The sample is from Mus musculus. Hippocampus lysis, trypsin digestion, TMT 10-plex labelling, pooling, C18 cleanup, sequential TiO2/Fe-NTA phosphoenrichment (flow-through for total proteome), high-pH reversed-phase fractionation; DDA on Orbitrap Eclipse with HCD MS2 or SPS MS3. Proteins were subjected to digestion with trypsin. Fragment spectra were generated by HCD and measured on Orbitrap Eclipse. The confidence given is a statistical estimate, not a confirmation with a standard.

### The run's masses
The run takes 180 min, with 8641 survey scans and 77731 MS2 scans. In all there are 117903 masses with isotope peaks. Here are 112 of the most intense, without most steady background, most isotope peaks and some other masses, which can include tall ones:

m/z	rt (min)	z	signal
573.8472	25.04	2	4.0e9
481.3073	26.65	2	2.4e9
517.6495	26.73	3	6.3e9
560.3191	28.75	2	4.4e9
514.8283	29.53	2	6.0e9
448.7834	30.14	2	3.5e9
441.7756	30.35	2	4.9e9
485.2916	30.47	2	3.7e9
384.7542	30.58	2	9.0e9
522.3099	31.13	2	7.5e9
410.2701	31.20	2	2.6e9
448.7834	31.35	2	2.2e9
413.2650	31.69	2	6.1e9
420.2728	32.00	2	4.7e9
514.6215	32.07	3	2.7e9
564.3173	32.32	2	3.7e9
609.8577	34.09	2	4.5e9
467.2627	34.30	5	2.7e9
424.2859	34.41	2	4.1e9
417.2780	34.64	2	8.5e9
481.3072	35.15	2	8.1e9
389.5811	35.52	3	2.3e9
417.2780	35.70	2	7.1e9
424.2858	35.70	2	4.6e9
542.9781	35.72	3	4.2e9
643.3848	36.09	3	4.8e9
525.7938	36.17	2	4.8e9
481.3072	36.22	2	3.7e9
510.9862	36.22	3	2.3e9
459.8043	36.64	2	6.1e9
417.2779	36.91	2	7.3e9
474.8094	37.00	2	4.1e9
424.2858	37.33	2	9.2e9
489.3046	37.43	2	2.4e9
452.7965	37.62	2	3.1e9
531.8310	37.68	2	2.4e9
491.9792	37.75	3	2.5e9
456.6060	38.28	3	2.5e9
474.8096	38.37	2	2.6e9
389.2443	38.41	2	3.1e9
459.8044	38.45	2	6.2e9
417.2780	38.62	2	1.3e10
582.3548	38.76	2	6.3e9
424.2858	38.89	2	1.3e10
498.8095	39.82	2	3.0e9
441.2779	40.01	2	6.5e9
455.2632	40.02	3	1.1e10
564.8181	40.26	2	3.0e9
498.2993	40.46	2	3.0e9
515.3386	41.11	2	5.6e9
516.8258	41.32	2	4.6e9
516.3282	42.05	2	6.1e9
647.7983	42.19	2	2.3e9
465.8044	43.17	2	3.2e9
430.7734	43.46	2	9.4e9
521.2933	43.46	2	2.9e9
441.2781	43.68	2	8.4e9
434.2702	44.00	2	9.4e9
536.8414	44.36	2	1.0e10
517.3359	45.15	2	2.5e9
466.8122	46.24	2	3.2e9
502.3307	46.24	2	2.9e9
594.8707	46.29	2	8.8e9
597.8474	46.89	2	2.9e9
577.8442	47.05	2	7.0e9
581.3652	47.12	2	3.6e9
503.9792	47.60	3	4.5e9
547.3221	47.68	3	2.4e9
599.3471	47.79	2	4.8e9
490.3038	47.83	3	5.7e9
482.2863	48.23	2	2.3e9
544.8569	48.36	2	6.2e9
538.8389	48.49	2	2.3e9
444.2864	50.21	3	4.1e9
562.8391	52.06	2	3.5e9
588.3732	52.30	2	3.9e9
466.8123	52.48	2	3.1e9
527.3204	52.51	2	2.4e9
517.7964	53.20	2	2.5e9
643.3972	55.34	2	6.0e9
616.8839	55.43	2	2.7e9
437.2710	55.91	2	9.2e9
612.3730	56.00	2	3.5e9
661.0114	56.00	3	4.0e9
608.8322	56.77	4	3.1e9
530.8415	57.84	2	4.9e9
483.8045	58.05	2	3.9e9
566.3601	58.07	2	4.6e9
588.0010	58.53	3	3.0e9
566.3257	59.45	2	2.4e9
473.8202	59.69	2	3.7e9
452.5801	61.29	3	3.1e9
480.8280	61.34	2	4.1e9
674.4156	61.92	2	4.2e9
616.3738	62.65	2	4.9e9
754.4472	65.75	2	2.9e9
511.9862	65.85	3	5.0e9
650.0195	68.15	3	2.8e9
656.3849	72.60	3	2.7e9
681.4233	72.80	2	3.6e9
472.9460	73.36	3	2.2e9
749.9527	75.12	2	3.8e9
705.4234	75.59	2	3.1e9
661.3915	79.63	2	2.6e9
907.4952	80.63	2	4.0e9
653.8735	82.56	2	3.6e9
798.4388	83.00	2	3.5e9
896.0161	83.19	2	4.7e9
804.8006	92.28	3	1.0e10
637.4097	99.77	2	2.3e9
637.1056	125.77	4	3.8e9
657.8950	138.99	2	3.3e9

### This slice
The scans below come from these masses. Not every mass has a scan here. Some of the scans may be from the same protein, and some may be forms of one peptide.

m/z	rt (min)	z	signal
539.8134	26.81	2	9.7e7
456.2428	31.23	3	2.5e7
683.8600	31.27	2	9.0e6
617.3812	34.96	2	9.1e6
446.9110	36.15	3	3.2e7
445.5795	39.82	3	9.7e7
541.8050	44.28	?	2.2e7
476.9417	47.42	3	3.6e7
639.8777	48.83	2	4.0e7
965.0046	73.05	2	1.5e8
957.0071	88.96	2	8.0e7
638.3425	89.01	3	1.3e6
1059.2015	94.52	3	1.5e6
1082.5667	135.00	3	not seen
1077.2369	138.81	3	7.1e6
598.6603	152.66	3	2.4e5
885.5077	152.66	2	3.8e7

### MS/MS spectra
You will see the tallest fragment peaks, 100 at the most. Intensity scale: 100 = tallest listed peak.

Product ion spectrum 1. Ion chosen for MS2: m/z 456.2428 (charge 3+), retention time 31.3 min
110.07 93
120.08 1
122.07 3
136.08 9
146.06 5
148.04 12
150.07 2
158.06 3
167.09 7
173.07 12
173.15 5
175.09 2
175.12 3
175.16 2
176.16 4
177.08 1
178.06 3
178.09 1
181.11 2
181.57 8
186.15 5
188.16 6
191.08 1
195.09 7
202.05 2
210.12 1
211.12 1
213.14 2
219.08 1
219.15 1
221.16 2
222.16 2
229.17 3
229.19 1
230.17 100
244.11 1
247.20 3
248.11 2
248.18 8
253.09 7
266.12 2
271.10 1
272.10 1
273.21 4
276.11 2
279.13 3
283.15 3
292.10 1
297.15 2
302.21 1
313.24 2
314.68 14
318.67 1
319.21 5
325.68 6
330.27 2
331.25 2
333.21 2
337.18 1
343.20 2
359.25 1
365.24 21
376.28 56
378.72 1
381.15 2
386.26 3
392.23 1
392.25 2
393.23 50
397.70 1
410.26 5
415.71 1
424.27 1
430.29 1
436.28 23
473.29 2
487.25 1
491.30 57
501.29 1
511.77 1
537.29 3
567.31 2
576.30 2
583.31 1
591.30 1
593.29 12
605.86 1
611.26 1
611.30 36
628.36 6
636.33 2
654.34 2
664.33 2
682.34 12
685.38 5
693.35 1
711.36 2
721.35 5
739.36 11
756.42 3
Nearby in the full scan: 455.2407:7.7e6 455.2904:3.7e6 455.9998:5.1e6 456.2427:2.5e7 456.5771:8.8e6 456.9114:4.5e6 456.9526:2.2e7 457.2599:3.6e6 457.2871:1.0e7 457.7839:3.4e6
Peak assignments:
- imm(H), 110.07
- imm(Y), 136.08
- int(GH-CO), 167.09
- int(GH), 195.09
- whole tag, 230.17
- int(HD), 253.09
- int(AGH), 266.12
- y3 2+, 314.68
- y4 2+, 343.20
- y1-NH3, 359.25
- a1, 365.24
- y1, 376.28
- y5 2+, 378.72
- int(AGHD), 381.15
- b1, 393.23
- y2-H2O, 473.29
- y2, 491.30
- a2, 583.31
- b2-H2O, 593.29
- b2, 611.30
- y3, 628.36
- a3, 654.34
- b3-H2O, 664.33
- b3, 682.34
- y4, 685.38
- a4, 711.36
- b4-H2O, 721.35
- b4, 739.36
- y5, 756.42
ID: (tmt)-YW(diox)AGHDK(tmt)
Est. probability: 0.90
Close rivals: none in contention

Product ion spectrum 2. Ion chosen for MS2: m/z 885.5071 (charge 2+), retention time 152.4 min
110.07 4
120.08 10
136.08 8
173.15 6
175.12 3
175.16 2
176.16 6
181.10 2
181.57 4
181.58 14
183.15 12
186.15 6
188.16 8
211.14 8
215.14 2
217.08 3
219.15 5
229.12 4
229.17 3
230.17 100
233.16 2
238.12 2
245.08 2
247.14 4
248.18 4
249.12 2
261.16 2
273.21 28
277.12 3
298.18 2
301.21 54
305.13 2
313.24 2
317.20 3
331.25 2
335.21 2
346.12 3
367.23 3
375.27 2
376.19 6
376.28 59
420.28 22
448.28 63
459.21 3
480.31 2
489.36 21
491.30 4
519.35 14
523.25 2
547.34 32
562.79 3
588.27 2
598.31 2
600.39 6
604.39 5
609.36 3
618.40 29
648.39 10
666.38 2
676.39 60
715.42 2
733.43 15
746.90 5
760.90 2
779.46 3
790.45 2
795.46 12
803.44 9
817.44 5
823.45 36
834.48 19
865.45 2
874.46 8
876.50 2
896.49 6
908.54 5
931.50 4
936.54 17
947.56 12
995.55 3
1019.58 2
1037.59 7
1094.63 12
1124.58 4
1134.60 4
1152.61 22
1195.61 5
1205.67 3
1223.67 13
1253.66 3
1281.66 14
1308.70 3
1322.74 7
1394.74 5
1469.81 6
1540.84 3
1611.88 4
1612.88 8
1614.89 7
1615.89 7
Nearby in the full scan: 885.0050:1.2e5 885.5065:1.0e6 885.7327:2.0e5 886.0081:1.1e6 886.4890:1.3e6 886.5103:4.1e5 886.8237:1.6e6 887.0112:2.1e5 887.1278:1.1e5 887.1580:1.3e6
Peak assignments:
- imm(F), 120.08
- int(LT), 215.14
- int(TD), 217.08
- int(FV-CO), 219.15
- int(VE), 229.12
- whole tag, 230.17
- int(FL-CO), 233.16
- int(DE), 245.08
- int(FV), 247.14
- int(EF-CO), 249.12
- int(FL), 261.16
- a1, 273.21
- int(EF), 277.12
- b1, 301.21
- int(TDE), 346.12
- int(FVE), 376.19
- y1, 376.28
- a2, 420.28
- b2, 448.28
- int(LTDE), 459.21
- y2, 489.36
- a3, 519.35
- int(FVEF), 523.25
- b3, 547.34
- y3-H2O, 600.39
- y3, 618.40
- a4, 648.39
- b4, 676.39
- y4-H2O, 715.42
- y4, 733.43
- a5, 795.46
- b5, 823.45
- y5, 834.48
- precursor-H2O 2+, 876.50
- a6, 908.54
- b6, 936.54
- y6, 947.56
- b7-H2O, 1019.58
- b7, 1037.59
- y7, 1094.63
- b8-H2O, 1134.60
- b8, 1152.61
- y8-H2O, 1205.67
- y8, 1223.67
- a9, 1253.66
- b9, 1281.66
- y9, 1322.74
- b10, 1394.74
- y10, 1469.81
ID: (tmt)-AFVEFLTDEIK(tmt)
Est. probability: 0.99
Close rivals: none in contention

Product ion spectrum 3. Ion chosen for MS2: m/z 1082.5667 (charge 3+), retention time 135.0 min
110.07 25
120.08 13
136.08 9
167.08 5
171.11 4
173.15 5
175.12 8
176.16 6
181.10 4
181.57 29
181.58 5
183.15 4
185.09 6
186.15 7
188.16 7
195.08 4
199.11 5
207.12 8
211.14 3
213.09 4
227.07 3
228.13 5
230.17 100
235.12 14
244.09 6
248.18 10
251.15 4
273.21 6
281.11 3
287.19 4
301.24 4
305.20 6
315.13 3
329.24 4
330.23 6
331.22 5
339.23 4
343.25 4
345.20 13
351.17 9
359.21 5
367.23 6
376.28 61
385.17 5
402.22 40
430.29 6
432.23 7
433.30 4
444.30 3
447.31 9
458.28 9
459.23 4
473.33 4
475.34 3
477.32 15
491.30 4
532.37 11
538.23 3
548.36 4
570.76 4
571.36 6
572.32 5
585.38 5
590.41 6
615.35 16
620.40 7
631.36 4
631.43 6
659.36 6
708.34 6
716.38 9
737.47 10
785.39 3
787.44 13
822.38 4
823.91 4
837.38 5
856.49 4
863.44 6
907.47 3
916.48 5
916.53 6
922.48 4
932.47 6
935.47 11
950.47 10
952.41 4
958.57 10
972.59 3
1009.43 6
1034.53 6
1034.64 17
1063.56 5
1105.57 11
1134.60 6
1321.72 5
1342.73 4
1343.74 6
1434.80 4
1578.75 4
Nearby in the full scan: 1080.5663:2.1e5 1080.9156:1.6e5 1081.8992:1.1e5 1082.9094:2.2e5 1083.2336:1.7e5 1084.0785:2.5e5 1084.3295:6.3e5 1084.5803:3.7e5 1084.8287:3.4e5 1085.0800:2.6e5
Peak assignments:
- imm(Y), 136.08
- whole tag, 230.17
- b1, 287.19
- int(AQD), 315.13
- y1, 376.28
- int(APSE), 385.17
- b2, 402.22
- b3, 459.23
- y2, 475.34
- y3, 532.37
- y4, 631.43
- b6, 822.38
- a7, 907.47
- b7, 935.47
- y7, 958.57
- b8, 1034.53
- b9, 1105.57
- y11, 1342.73
- y11 isotope, 1343.74
ID: (tmt)-GDGP(ox)YSLVAVINSAQDAPSEAPTEVGVK(tmt)
Est. probability: 0.40
Close rivals: something else (0.60)

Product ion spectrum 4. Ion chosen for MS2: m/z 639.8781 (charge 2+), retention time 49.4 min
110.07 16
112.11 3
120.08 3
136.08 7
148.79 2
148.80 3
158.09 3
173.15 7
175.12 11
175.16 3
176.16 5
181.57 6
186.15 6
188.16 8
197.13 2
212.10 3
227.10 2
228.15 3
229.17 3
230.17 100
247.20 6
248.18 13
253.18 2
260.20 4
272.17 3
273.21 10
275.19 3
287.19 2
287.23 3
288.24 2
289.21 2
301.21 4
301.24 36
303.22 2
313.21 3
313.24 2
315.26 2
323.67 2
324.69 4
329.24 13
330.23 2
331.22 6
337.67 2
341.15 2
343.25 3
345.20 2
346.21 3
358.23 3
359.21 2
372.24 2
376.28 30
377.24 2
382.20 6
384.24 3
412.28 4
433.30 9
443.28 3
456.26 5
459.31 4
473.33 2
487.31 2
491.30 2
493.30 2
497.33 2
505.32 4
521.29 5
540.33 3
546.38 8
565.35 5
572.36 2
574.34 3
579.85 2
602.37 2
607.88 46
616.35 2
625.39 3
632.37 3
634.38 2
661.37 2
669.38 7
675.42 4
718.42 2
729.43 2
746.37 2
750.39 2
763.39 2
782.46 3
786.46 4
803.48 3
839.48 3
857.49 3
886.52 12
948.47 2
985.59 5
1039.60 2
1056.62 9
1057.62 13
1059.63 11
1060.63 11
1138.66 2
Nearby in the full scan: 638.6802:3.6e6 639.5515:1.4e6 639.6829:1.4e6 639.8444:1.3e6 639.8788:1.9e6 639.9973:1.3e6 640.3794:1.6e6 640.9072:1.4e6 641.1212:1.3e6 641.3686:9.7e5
Peak assignments:
- whole tag, 230.17
- a1, 301.24
- b1, 329.24
- y1, 376.28
- b2-CH4SO, 412.28
- y2, 433.30
- b3-CH4SO, 540.33
- y3, 546.38
- precursor-CH4SO 2+, 607.88
- b4-CH4SO, 669.38
- y4, 675.42
- b5-CH4SO, 782.46
- y5-NH3, 786.46
- y5, 803.48
- b6-CH4SO, 839.48
- y6-CH4SO, 886.52
ID: (tmt)-VM(ox)QELGK(tmt)
Est. probability: 0.90
Close rivals: none in contention

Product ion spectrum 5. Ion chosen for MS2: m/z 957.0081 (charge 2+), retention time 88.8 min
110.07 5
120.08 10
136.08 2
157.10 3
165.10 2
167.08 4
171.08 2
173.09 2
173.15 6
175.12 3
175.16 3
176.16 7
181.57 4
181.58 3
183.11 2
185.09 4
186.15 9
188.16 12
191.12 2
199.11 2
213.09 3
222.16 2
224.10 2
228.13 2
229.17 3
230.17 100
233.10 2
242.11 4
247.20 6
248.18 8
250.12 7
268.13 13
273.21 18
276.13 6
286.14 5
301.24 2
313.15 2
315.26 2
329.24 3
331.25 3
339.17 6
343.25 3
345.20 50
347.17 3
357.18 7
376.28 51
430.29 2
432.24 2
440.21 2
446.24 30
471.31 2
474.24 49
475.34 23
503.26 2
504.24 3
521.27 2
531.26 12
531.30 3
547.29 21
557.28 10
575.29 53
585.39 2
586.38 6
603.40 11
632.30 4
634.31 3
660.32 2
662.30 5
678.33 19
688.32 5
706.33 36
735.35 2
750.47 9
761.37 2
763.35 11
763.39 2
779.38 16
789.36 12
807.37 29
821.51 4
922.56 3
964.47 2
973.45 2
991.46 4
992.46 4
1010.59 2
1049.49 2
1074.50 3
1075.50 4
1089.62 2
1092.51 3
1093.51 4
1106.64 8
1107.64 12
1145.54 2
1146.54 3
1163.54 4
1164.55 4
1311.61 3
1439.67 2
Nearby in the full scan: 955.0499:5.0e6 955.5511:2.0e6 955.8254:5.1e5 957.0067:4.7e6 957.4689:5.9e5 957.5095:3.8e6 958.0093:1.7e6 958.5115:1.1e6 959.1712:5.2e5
Peak assignments:
- imm(F), 120.08
- int(PS-CO), 157.10
- int(PS-H2O), 167.08
- int(TA), 173.09
- int(PS), 185.09
- int(TP), 199.11
- int(QV), 228.13
- whole tag, 230.17
- int(TM), 233.10
- int(TPS-H2O), 268.13
- int(FQ), 276.13
- int(TPS), 286.14
- b1, 345.20
- int(AFQ), 347.17
- int(PSTA), 357.18
- y1, 376.28
- a2, 446.24
- b2, 474.24
- y2, 475.34
- int(PSTAF), 504.24
- a3, 547.29
- b3-H2O, 557.28
- b3, 575.29
- y3-H2O, 585.39
- y3-NH3, 586.38
- y3, 603.40
- int(PSTAFQ), 632.30
- a4, 678.33
- b4-H2O, 688.32
- b4, 706.33
- y4, 750.47
- a5, 779.38
- b5-H2O, 789.36
- b5, 807.37
- y5, 821.51
- y6, 922.56
- b7-H2O, 973.45
- b7, 991.46
- b7 isotope, 992.46
- b8-H2O, 1074.50
- b8-H2O isotope, 1075.50
- y8-NH3, 1089.62
- b8, 1092.51
- b8 isotope, 1093.51
- y8, 1106.64
- b9-H2O, 1145.54
- b9, 1163.54
- b9 isotope, 1164.55
ID: (tmt)-DETMTPSTAFQVK(tmt)
Est. probability: 0.99
Close rivals: none in contention

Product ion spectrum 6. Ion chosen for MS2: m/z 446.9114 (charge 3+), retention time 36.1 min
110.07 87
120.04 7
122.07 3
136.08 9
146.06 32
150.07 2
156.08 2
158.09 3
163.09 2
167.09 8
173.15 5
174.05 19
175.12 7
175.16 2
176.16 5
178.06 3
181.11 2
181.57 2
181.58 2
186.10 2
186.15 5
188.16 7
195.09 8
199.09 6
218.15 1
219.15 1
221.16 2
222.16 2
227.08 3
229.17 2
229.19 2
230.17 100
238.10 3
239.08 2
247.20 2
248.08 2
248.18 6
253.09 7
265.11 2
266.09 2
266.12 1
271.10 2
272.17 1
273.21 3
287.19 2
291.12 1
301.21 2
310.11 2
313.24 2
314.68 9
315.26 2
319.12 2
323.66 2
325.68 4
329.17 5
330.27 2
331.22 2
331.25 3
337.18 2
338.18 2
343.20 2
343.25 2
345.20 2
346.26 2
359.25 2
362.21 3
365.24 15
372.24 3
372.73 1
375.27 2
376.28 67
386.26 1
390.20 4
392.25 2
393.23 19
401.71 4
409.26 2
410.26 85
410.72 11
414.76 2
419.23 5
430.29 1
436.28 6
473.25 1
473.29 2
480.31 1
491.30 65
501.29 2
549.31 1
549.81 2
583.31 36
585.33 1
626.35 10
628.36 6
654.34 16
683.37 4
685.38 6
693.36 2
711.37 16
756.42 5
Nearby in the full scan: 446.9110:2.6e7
Relative to scan 1, this peptide measures about 27.99 Da lighter. Recurring here: that scan's b1, y1, y2, y3, y3 2+, y4, y4 2+ and y5. Moved by the same mass: that scan's b2 to 583.31, b3 to 654.34, b4 to 711.37.
Peak assignments:
- imm(H), 110.07
- imm(Y), 136.08
- int(GH-CO), 167.09
- int(GH), 195.09
- whole tag, 230.17
- int(HD), 253.09
- int(AGH), 266.12
- int(GHD), 310.11
- y3 2+, 314.68
- y4 2+, 343.20
- y1-NH3, 359.25
- a1, 365.24
- y1, 376.28
- b1, 393.23
- y2-H2O, 473.29
- y2, 491.30
- b2, 583.31
- a3, 626.35
- y3, 628.36
- b3, 654.34
- a4, 683.37
- y4, 685.38
- b4-H2O, 693.36
- b4, 711.37
- y5, 756.42
ID: (tmt)-YW(kyn)AGHDK(tmt)
Est. probability: 0.90
Close rivals: none in contention

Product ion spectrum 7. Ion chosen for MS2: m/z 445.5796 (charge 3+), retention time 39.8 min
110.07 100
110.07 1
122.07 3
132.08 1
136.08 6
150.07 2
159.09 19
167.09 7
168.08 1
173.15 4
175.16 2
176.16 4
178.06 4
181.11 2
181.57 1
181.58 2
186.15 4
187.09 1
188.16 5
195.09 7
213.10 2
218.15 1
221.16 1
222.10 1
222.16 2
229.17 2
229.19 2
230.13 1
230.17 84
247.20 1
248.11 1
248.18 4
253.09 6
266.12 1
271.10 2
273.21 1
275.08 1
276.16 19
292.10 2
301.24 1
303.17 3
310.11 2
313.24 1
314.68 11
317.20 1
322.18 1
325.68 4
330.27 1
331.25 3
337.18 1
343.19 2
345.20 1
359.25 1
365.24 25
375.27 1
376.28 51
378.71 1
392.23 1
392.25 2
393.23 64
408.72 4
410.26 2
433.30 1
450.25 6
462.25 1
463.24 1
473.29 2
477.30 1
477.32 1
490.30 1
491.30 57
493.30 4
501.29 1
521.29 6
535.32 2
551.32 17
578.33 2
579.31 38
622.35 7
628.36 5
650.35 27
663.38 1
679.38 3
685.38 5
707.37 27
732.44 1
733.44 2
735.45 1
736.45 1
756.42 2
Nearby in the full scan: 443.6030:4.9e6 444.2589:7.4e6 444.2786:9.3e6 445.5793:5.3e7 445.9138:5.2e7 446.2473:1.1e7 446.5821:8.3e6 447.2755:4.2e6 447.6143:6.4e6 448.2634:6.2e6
Against scan 6, this peptide measures about 4.00 Da lighter. Recurring here: that scan's b1, y1, y2, y3, y3 2+, y4, y4 2+ and y5. Shifted by that mass: scan 6's b2 to 579.31, b3 to 650.35, b4 to 707.37.
Peak assignments:
- imm(H), 110.07
- imm(Y), 136.08
- imm(W), 159.09
- int(GH-CO), 167.09
- int(GH), 195.09
- whole tag, 230.17
- int(HD), 253.09
- int(AGH), 266.12
- int(GHD), 310.11
- y3 2+, 314.68
- y4 2+, 343.19
- y1-NH3, 359.25
- a1, 365.24
- y1, 376.28
- y5 2+, 378.71
- b1, 393.23
- y6-NH3 2+, 463.24
- y2-H2O, 473.29
- y2, 491.30
- a2, 551.32
- b2, 579.31
- a3, 622.35
- y3, 628.36
- b3, 650.35
- a4, 679.38
- y4, 685.38
- b4, 707.37
- y5, 756.42
ID: (tmt)-YWAGHDK(tmt)
Est. probability: 0.99
Close rivals: none in contention

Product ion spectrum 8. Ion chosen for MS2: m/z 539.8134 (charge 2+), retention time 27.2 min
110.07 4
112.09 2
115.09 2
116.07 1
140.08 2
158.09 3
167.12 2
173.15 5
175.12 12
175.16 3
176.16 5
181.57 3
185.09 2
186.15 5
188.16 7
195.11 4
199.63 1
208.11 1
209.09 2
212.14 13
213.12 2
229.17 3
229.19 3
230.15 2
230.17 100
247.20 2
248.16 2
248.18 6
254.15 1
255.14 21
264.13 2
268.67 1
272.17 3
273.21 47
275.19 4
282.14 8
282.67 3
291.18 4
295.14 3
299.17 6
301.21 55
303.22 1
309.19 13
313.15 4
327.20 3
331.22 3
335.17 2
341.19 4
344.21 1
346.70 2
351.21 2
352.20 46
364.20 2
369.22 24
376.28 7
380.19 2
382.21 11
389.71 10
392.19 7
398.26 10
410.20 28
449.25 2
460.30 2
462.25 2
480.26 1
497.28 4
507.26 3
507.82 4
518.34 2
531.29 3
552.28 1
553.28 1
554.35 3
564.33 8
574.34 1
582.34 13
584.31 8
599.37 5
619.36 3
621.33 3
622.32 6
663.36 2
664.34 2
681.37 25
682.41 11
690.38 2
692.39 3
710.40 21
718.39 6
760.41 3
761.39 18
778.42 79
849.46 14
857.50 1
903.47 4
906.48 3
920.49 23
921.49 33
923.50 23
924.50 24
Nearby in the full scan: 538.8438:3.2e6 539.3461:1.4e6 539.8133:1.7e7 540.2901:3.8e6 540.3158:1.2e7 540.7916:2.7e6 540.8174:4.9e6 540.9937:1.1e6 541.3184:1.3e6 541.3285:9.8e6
Peak assignments:
- imm(R-NH3), 112.09
- y1-NH3, 158.09
- int(PP-CO), 167.12
- y1, 175.12
- int(PS), 185.09
- int(PP), 195.11
- whole tag, 230.17
- y2-NH3, 255.14
- int(PPS-H2O), 264.13
- y2, 272.17
- a1, 273.21
- int(PPS), 282.14
- int(PSQ-H2O), 295.14
- b1, 301.21
- int(PSQ), 313.15
- y6 2+, 341.19
- y3-H2O, 351.21
- y3-NH3, 352.20
- y3, 369.22
- y7 2+, 389.71
- b2, 398.26
- int(PPSQ), 410.20
- y4-NH3, 480.26
- y4, 497.28
- int(PPSQP), 507.26
- a4, 554.35
- b4-H2O, 564.33
- b4, 582.34
- y5, 584.31
- y6-H2O, 663.36
- y6-NH3, 664.34
- y6, 681.37
- a5, 682.41
- b5-H2O, 692.39
- b5, 710.40
- y7-H2O, 760.41
- y7-NH3, 761.39
- y7, 778.42
ID: (tmt)-APPSQPPR
Est. probability: 0.99
Close rivals: none in contention

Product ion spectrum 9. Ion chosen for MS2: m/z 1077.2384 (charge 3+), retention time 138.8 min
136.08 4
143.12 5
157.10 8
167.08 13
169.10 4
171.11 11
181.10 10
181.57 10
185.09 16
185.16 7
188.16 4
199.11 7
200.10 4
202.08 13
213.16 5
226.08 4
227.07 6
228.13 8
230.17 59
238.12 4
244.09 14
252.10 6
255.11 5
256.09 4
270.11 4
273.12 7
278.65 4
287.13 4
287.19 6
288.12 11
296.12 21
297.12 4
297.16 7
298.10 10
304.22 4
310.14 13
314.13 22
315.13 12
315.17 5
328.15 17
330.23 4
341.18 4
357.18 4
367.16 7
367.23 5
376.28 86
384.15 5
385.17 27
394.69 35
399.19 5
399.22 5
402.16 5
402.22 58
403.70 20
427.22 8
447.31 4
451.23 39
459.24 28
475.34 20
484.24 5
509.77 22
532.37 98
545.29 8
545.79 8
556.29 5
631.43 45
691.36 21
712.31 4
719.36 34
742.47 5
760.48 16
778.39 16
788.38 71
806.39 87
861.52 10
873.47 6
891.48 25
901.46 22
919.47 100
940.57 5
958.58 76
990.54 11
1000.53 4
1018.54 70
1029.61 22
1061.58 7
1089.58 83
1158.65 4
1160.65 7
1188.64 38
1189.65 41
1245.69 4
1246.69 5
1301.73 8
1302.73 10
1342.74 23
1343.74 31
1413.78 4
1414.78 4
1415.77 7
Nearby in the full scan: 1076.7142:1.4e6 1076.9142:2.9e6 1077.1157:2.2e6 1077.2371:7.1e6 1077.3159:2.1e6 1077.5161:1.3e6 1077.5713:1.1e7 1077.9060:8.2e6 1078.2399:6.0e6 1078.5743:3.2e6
Peak assignments:
- imm(Y), 136.08
- int(VA-CO), 143.12
- int(VG), 157.10
- int(PS-H2O), 167.08
- int(AP), 169.10
- int(VA), 171.11
- int(PT-H2O), 181.10
- int(PS), 185.09
- int(LV-CO), 185.16
- int(PT), 199.11
- int(AQ), 200.10
- int(NS), 202.08
- int(LV), 213.16
- int(IN), 228.13
- whole tag, 230.17
- int(QD), 244.09
- int(NSA-H2O), 255.11
- int(DGP), 270.11
- int(NSA), 273.12
- int(SAQ), 287.13
- b1, 287.19
- int(SEA), 288.12
- int(PSE-H2O), 296.12
- int(INS-H2O), 297.16
- int(PTE-H2O), 310.14
- int(PSE), 314.13
- int(AQD), 315.13
- int(INS), 315.17
- int(PTE), 328.15
- y1, 376.28
- int(APSE), 385.17
- int(EAPT), 399.19
- int(SAQD), 402.16
- b2, 402.22
- int(PTEV), 427.22
- b3, 459.24
- y2, 475.34
- int(PTEVG), 484.24
- y3, 532.37
- b4, 556.29
- y4, 631.43
- a5, 691.36
- b5, 719.36
- y5-H2O, 742.47
- y5, 760.48
- a6, 778.39
- b6-H2O, 788.38
- b6, 806.39
- y6, 861.52
- a7, 891.48
- b7-H2O, 901.46
- b7, 919.47
- y7-H2O, 940.57
- y7, 958.58
- a8, 990.54
- b8-H2O, 1000.53
- b8, 1018.54
- y8, 1029.61
- a9, 1061.58
- b9, 1089.58
- y9, 1158.65
- a10, 1160.65
- b10, 1188.64
- b10 isotope, 1189.65
- y10, 1245.69
- y10 isotope, 1246.69
- b11, 1301.73
- b11 isotope, 1302.73
- y11, 1342.74
- y11 isotope, 1343.74
- y12, 1413.78
- y12 isotope, 1414.78
- b12, 1415.77
ID: (tmt)-GDGPYSLVAVINSAQDAPSEAPTEVGVK(tmt)
Est. probability: 0.99
Close rivals: none in contention

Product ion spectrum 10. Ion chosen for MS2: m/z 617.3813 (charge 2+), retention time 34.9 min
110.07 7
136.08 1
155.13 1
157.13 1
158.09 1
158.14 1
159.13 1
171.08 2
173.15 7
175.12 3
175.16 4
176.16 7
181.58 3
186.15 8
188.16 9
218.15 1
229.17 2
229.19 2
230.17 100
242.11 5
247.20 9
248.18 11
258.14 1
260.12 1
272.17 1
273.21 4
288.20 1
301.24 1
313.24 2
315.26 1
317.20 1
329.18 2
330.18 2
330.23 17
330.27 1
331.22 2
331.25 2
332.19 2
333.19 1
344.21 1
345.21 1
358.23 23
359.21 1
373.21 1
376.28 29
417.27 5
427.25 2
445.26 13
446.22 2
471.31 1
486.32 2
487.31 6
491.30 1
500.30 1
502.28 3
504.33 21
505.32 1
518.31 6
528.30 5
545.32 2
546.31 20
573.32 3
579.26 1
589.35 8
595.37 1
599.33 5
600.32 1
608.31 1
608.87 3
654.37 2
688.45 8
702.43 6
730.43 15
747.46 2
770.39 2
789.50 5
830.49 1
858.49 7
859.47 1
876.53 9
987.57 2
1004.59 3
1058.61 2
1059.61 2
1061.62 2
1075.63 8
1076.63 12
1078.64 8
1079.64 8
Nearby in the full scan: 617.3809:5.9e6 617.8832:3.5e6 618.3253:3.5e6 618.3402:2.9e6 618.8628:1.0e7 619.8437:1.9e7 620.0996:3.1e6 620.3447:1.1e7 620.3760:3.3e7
Peak assignments:
- whole tag, 230.17
- int(STA-H2O), 242.11
- int(STA), 260.12
- a1, 330.23
- b1, 358.23
- int(STAI), 373.21
- y1, 376.28
- a2, 417.27
- b2-H2O, 427.25
- b2, 445.26
- y2-H2O, 486.32
- y2-NH3, 487.31
- y2, 504.33
- a3, 518.31
- b3-H2O, 528.30
- b3, 546.31
- b4-H2O, 599.33
- b4-NH3, 600.32
- precursor-NH3 2+, 608.87
- y4, 688.45
- a5, 702.43
- b5, 730.43
- y5, 789.50
- a6, 830.49
- b6, 858.49
- y6, 876.53
ID: (tmt)-QSTAIQK(tmt)
Est. probability: 0.95
Close rivals: none in contention

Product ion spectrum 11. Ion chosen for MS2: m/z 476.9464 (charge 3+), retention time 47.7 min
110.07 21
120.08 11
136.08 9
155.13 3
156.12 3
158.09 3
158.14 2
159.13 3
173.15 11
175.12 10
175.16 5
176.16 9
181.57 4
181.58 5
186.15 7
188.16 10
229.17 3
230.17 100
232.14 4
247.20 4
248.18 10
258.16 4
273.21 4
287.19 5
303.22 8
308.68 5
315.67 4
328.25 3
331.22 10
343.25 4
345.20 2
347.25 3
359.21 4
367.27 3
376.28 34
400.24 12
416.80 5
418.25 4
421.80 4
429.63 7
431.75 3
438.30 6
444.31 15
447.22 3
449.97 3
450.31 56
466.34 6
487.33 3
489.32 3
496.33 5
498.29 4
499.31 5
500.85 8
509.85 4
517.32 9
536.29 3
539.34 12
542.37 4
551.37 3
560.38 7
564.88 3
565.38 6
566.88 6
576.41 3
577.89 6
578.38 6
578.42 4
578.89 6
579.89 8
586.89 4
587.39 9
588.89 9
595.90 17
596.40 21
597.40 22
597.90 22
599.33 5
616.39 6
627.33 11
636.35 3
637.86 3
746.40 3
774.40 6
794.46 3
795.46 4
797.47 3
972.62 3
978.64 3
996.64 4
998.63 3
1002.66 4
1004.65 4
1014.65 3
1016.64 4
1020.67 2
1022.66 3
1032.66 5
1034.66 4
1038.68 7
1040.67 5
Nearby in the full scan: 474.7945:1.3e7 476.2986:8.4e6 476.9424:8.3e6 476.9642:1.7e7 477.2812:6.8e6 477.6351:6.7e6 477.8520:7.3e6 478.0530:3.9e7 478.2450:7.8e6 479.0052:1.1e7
Peak assignments:
- imm(F), 120.08
- imm(Y), 136.08
- whole tag, 230.17
- b2 2+, 258.16
- a1, 331.22
- b1, 359.21
- y1, 376.28
- a2, 487.33
- b2-NH3, 498.29
- y2, 539.34
- b3-NH3, 627.33
- b4-NH3, 774.40
ID: (tmt)-EREFVYK(tmt)
Est. probability: 0.25
Close rivals: something else (0.75)

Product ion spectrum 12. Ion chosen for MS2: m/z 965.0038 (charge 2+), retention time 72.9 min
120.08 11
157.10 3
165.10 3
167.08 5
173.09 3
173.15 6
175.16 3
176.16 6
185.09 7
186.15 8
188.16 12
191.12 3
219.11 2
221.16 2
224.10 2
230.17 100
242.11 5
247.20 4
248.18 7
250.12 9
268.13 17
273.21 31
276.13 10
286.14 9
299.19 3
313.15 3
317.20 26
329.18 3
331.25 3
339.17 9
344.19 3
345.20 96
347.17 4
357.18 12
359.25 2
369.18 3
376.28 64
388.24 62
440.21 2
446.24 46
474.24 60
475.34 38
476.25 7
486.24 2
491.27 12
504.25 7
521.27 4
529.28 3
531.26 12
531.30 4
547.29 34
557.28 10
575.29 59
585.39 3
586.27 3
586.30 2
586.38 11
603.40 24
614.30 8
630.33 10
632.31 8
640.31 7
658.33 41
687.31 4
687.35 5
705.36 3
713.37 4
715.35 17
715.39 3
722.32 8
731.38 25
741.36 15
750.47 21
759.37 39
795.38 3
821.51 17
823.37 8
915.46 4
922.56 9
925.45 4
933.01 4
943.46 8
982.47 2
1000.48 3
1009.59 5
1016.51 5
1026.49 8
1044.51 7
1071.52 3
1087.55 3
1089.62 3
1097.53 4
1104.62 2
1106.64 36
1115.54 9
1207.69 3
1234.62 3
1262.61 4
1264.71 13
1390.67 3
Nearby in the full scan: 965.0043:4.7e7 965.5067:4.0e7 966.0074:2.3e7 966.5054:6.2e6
Against scan 5, this peptide measures about 15.99 Da heavier. Recurring here: that scan's b3, y1, y2, y3, y4, y5, y6 and y8. Moved by the same mass: that scan's b4 to 722.32, b5 to 823.37.
Peak assignments:
- imm(F), 120.08
- int(PS-CO), 157.10
- int(PS-H2O), 167.08
- int(TA), 173.09
- int(PS), 185.09
- int(AF-CO), 191.12
- int(AF), 219.11
- whole tag, 230.17
- int(TPS-H2O), 268.13
- int(FQ), 276.13
- int(TPS), 286.14
- a1, 317.20
- b1, 345.20
- int(AFQ), 347.17
- int(PSTA), 357.18
- y1-NH3, 359.25
- y1, 376.28
- a2, 446.24
- b2, 474.24
- y2, 475.34
- int(PSTAF), 504.25
- a3, 547.29
- b3-H2O, 557.28
- b3, 575.29
- y3-H2O, 585.39
- y3-NH3, 586.38
- y3, 603.40
- int(PSTAFQ), 632.31
- b4-CH4SO, 658.33
- b4, 722.32
- y4, 750.47
- b5-CH4SO, 759.37
- a5, 795.38
- y5, 821.51
- b5, 823.37
- y6, 922.56
- precursor-CH4SO 2+, 933.01
- b7-CH4SO, 943.46
- y7, 1009.59
- b8-CH4SO, 1044.51
- y8-NH3, 1089.62
- y8, 1106.64
- b9-CH4SO, 1115.54
- y9, 1207.69
- b10-CH4SO, 1262.61
- b11-CH4SO, 1390.67
ID: (tmt)-DETM(ox)TPSTAFQVK(tmt)
Est. probability: 0.99
Close rivals: none in contention

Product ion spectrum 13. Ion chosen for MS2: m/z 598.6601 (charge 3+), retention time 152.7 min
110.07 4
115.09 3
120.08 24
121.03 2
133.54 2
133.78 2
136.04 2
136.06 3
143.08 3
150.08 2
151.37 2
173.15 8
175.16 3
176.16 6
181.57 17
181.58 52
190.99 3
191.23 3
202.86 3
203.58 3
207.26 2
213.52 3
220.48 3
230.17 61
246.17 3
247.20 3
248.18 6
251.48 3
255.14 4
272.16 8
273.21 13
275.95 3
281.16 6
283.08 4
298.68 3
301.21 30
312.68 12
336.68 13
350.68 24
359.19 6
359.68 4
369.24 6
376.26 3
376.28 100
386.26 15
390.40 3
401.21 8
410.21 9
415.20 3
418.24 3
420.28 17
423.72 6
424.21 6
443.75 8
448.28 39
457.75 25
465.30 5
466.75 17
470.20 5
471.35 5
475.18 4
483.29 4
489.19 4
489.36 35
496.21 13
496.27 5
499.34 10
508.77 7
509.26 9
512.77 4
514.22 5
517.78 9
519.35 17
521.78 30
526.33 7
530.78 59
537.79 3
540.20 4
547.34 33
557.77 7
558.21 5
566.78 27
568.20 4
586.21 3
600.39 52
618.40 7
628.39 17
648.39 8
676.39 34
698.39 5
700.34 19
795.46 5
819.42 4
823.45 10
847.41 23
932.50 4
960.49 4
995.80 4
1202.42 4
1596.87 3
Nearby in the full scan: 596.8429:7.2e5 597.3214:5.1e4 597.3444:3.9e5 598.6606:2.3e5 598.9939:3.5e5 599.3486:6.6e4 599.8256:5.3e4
Relative to scan 2, this peptide measures about 23.96 Da heavier. Shared peaks include that scan's b1, b2, b3, y1, y2 and y3. Shifted by that mass: scan 2's b4 to 700.34, b5 to 847.41, b6 to 960.49.
Peak assignments:
- imm(F), 120.08
- whole tag, 230.17
- a1, 273.21
- b1, 301.21
- y1, 376.28
- a2, 420.28
- b2, 448.28
- y2-H2O, 471.35
- y2, 489.36
- a3, 519.35
- b3, 547.34
- y3-H2O, 600.39
- y3, 618.40
- b4, 700.34
- a5, 819.42
- b5, 847.41
- a6, 932.50
- b6, 960.49
ID: (tmt)-AFVEFLTDEIK(tmt), carrying an aluminium ion in place of three protons (+23.958 Da) at an undetermined site
Est. probability: 0.90
Close rivals: none in contention

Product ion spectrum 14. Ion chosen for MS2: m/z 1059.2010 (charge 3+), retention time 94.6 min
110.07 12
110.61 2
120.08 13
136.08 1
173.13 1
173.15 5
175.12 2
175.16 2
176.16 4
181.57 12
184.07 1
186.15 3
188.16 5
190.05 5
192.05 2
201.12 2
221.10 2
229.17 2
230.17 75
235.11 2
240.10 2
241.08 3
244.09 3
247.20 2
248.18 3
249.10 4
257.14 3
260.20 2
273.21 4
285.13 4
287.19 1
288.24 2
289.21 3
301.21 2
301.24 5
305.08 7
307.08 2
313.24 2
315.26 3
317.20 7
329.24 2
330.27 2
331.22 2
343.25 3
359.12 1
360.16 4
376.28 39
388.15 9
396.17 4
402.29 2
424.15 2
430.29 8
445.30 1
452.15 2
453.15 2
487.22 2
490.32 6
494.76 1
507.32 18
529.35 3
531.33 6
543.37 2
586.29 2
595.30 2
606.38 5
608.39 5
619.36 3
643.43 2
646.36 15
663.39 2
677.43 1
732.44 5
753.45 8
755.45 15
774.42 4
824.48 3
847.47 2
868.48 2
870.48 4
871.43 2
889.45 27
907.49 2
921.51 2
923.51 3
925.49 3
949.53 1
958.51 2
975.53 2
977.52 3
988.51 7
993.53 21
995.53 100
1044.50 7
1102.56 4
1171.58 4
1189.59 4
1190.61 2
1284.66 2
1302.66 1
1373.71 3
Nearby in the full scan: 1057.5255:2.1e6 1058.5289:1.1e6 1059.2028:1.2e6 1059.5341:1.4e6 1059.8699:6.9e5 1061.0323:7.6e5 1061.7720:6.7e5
Peak assignments:
- imm(H), 110.07
- imm(F), 120.08
- whole tag, 230.17
- a1, 289.21
- b1, 317.20
- int(DQD), 359.12
- y1, 376.28
- a2, 402.29
- b2, 430.29
- y2, 490.32
- b3, 531.33
- y3, 619.36
- b4, 646.36
- y4, 732.44
- b5, 774.42
- y5, 847.47
- b6-H2O, 871.43
- b6, 889.45
- y6-NH3, 958.51
- y6, 975.53
- b7, 988.51
- b8, 1102.56
- b9-H2O, 1171.58
- b9, 1189.59
- y8, 1190.61
- b10-H2O, 1284.66
- b10, 1302.66
- b11, 1373.71
ID: (tmt)-SLTDQDVNSLAAQHFESQQDLENK(tmt)
Est. probability: 0.99
Close rivals: none in contention

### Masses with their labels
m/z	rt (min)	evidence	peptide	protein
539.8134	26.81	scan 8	(tmt)-APPSQPPR	Cntn1
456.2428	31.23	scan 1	(tmt)-YW(diox)AGHDK(tmt)	Cntn1
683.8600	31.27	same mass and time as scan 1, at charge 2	(tmt)-YW(diox)AGHDK(tmt)	Cntn1
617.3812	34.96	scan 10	(tmt)-QSTAIQK(tmt)	Ferry3
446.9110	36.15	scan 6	(tmt)-YW(kyn)AGHDK(tmt)	Cntn1
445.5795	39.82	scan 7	(tmt)-YWAGHDK(tmt)	Cntn1
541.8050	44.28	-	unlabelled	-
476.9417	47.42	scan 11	(tmt)-EREFVYK(tmt) (only a guess)	Ferry3, if the peptide is right
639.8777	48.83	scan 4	(tmt)-VM(ox)QELGK(tmt)	Ferry3
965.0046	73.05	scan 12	(tmt)-DETM(ox)TPSTAFQVK(tmt)	Cntn1
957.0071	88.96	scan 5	(tmt)-DETMTPSTAFQVK(tmt)	Cntn1
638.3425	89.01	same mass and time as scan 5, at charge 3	(tmt)-DETMTPSTAFQVK(tmt)	Cntn1
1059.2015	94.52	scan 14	(tmt)-SLTDQDVNSLAAQHFESQQDLENK(tmt)	Ferry3
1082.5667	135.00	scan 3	(tmt)-GDGP(ox)YSLVAVINSAQDAPSEAPTEVGVK(tmt) (only a guess)	Cntn1, if the peptide is right
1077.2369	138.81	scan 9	(tmt)-GDGPYSLVAVINSAQDAPSEAPTEVGVK(tmt)	Cntn1
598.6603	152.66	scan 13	(tmt)-AFVEFLTDEIK(tmt) with an aluminium ion in place of three protons (+23.958 Da); the site is not settled	C1qbp
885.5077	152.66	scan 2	(tmt)-AFVEFLTDEIK(tmt)	C1qbp

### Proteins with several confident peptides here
- Scans 1, 5, 6, 7, 8, 9 and 12: 4 peptides of Contactin-1 (Cntn1, P12960). These scans cover residues 773-785, 793-820, 846-852 and 905-912 of its 1020 residues. Scan 3 may belong here too.
- Scans 4, 10 and 14: 3 peptides of FERRY endosomal RAB5 effector complex subunit 3 (Ferry3, Q91YN0). These scans cover residues 177-207 and 214-220 of its 552 residues. Scan 11 may belong here too.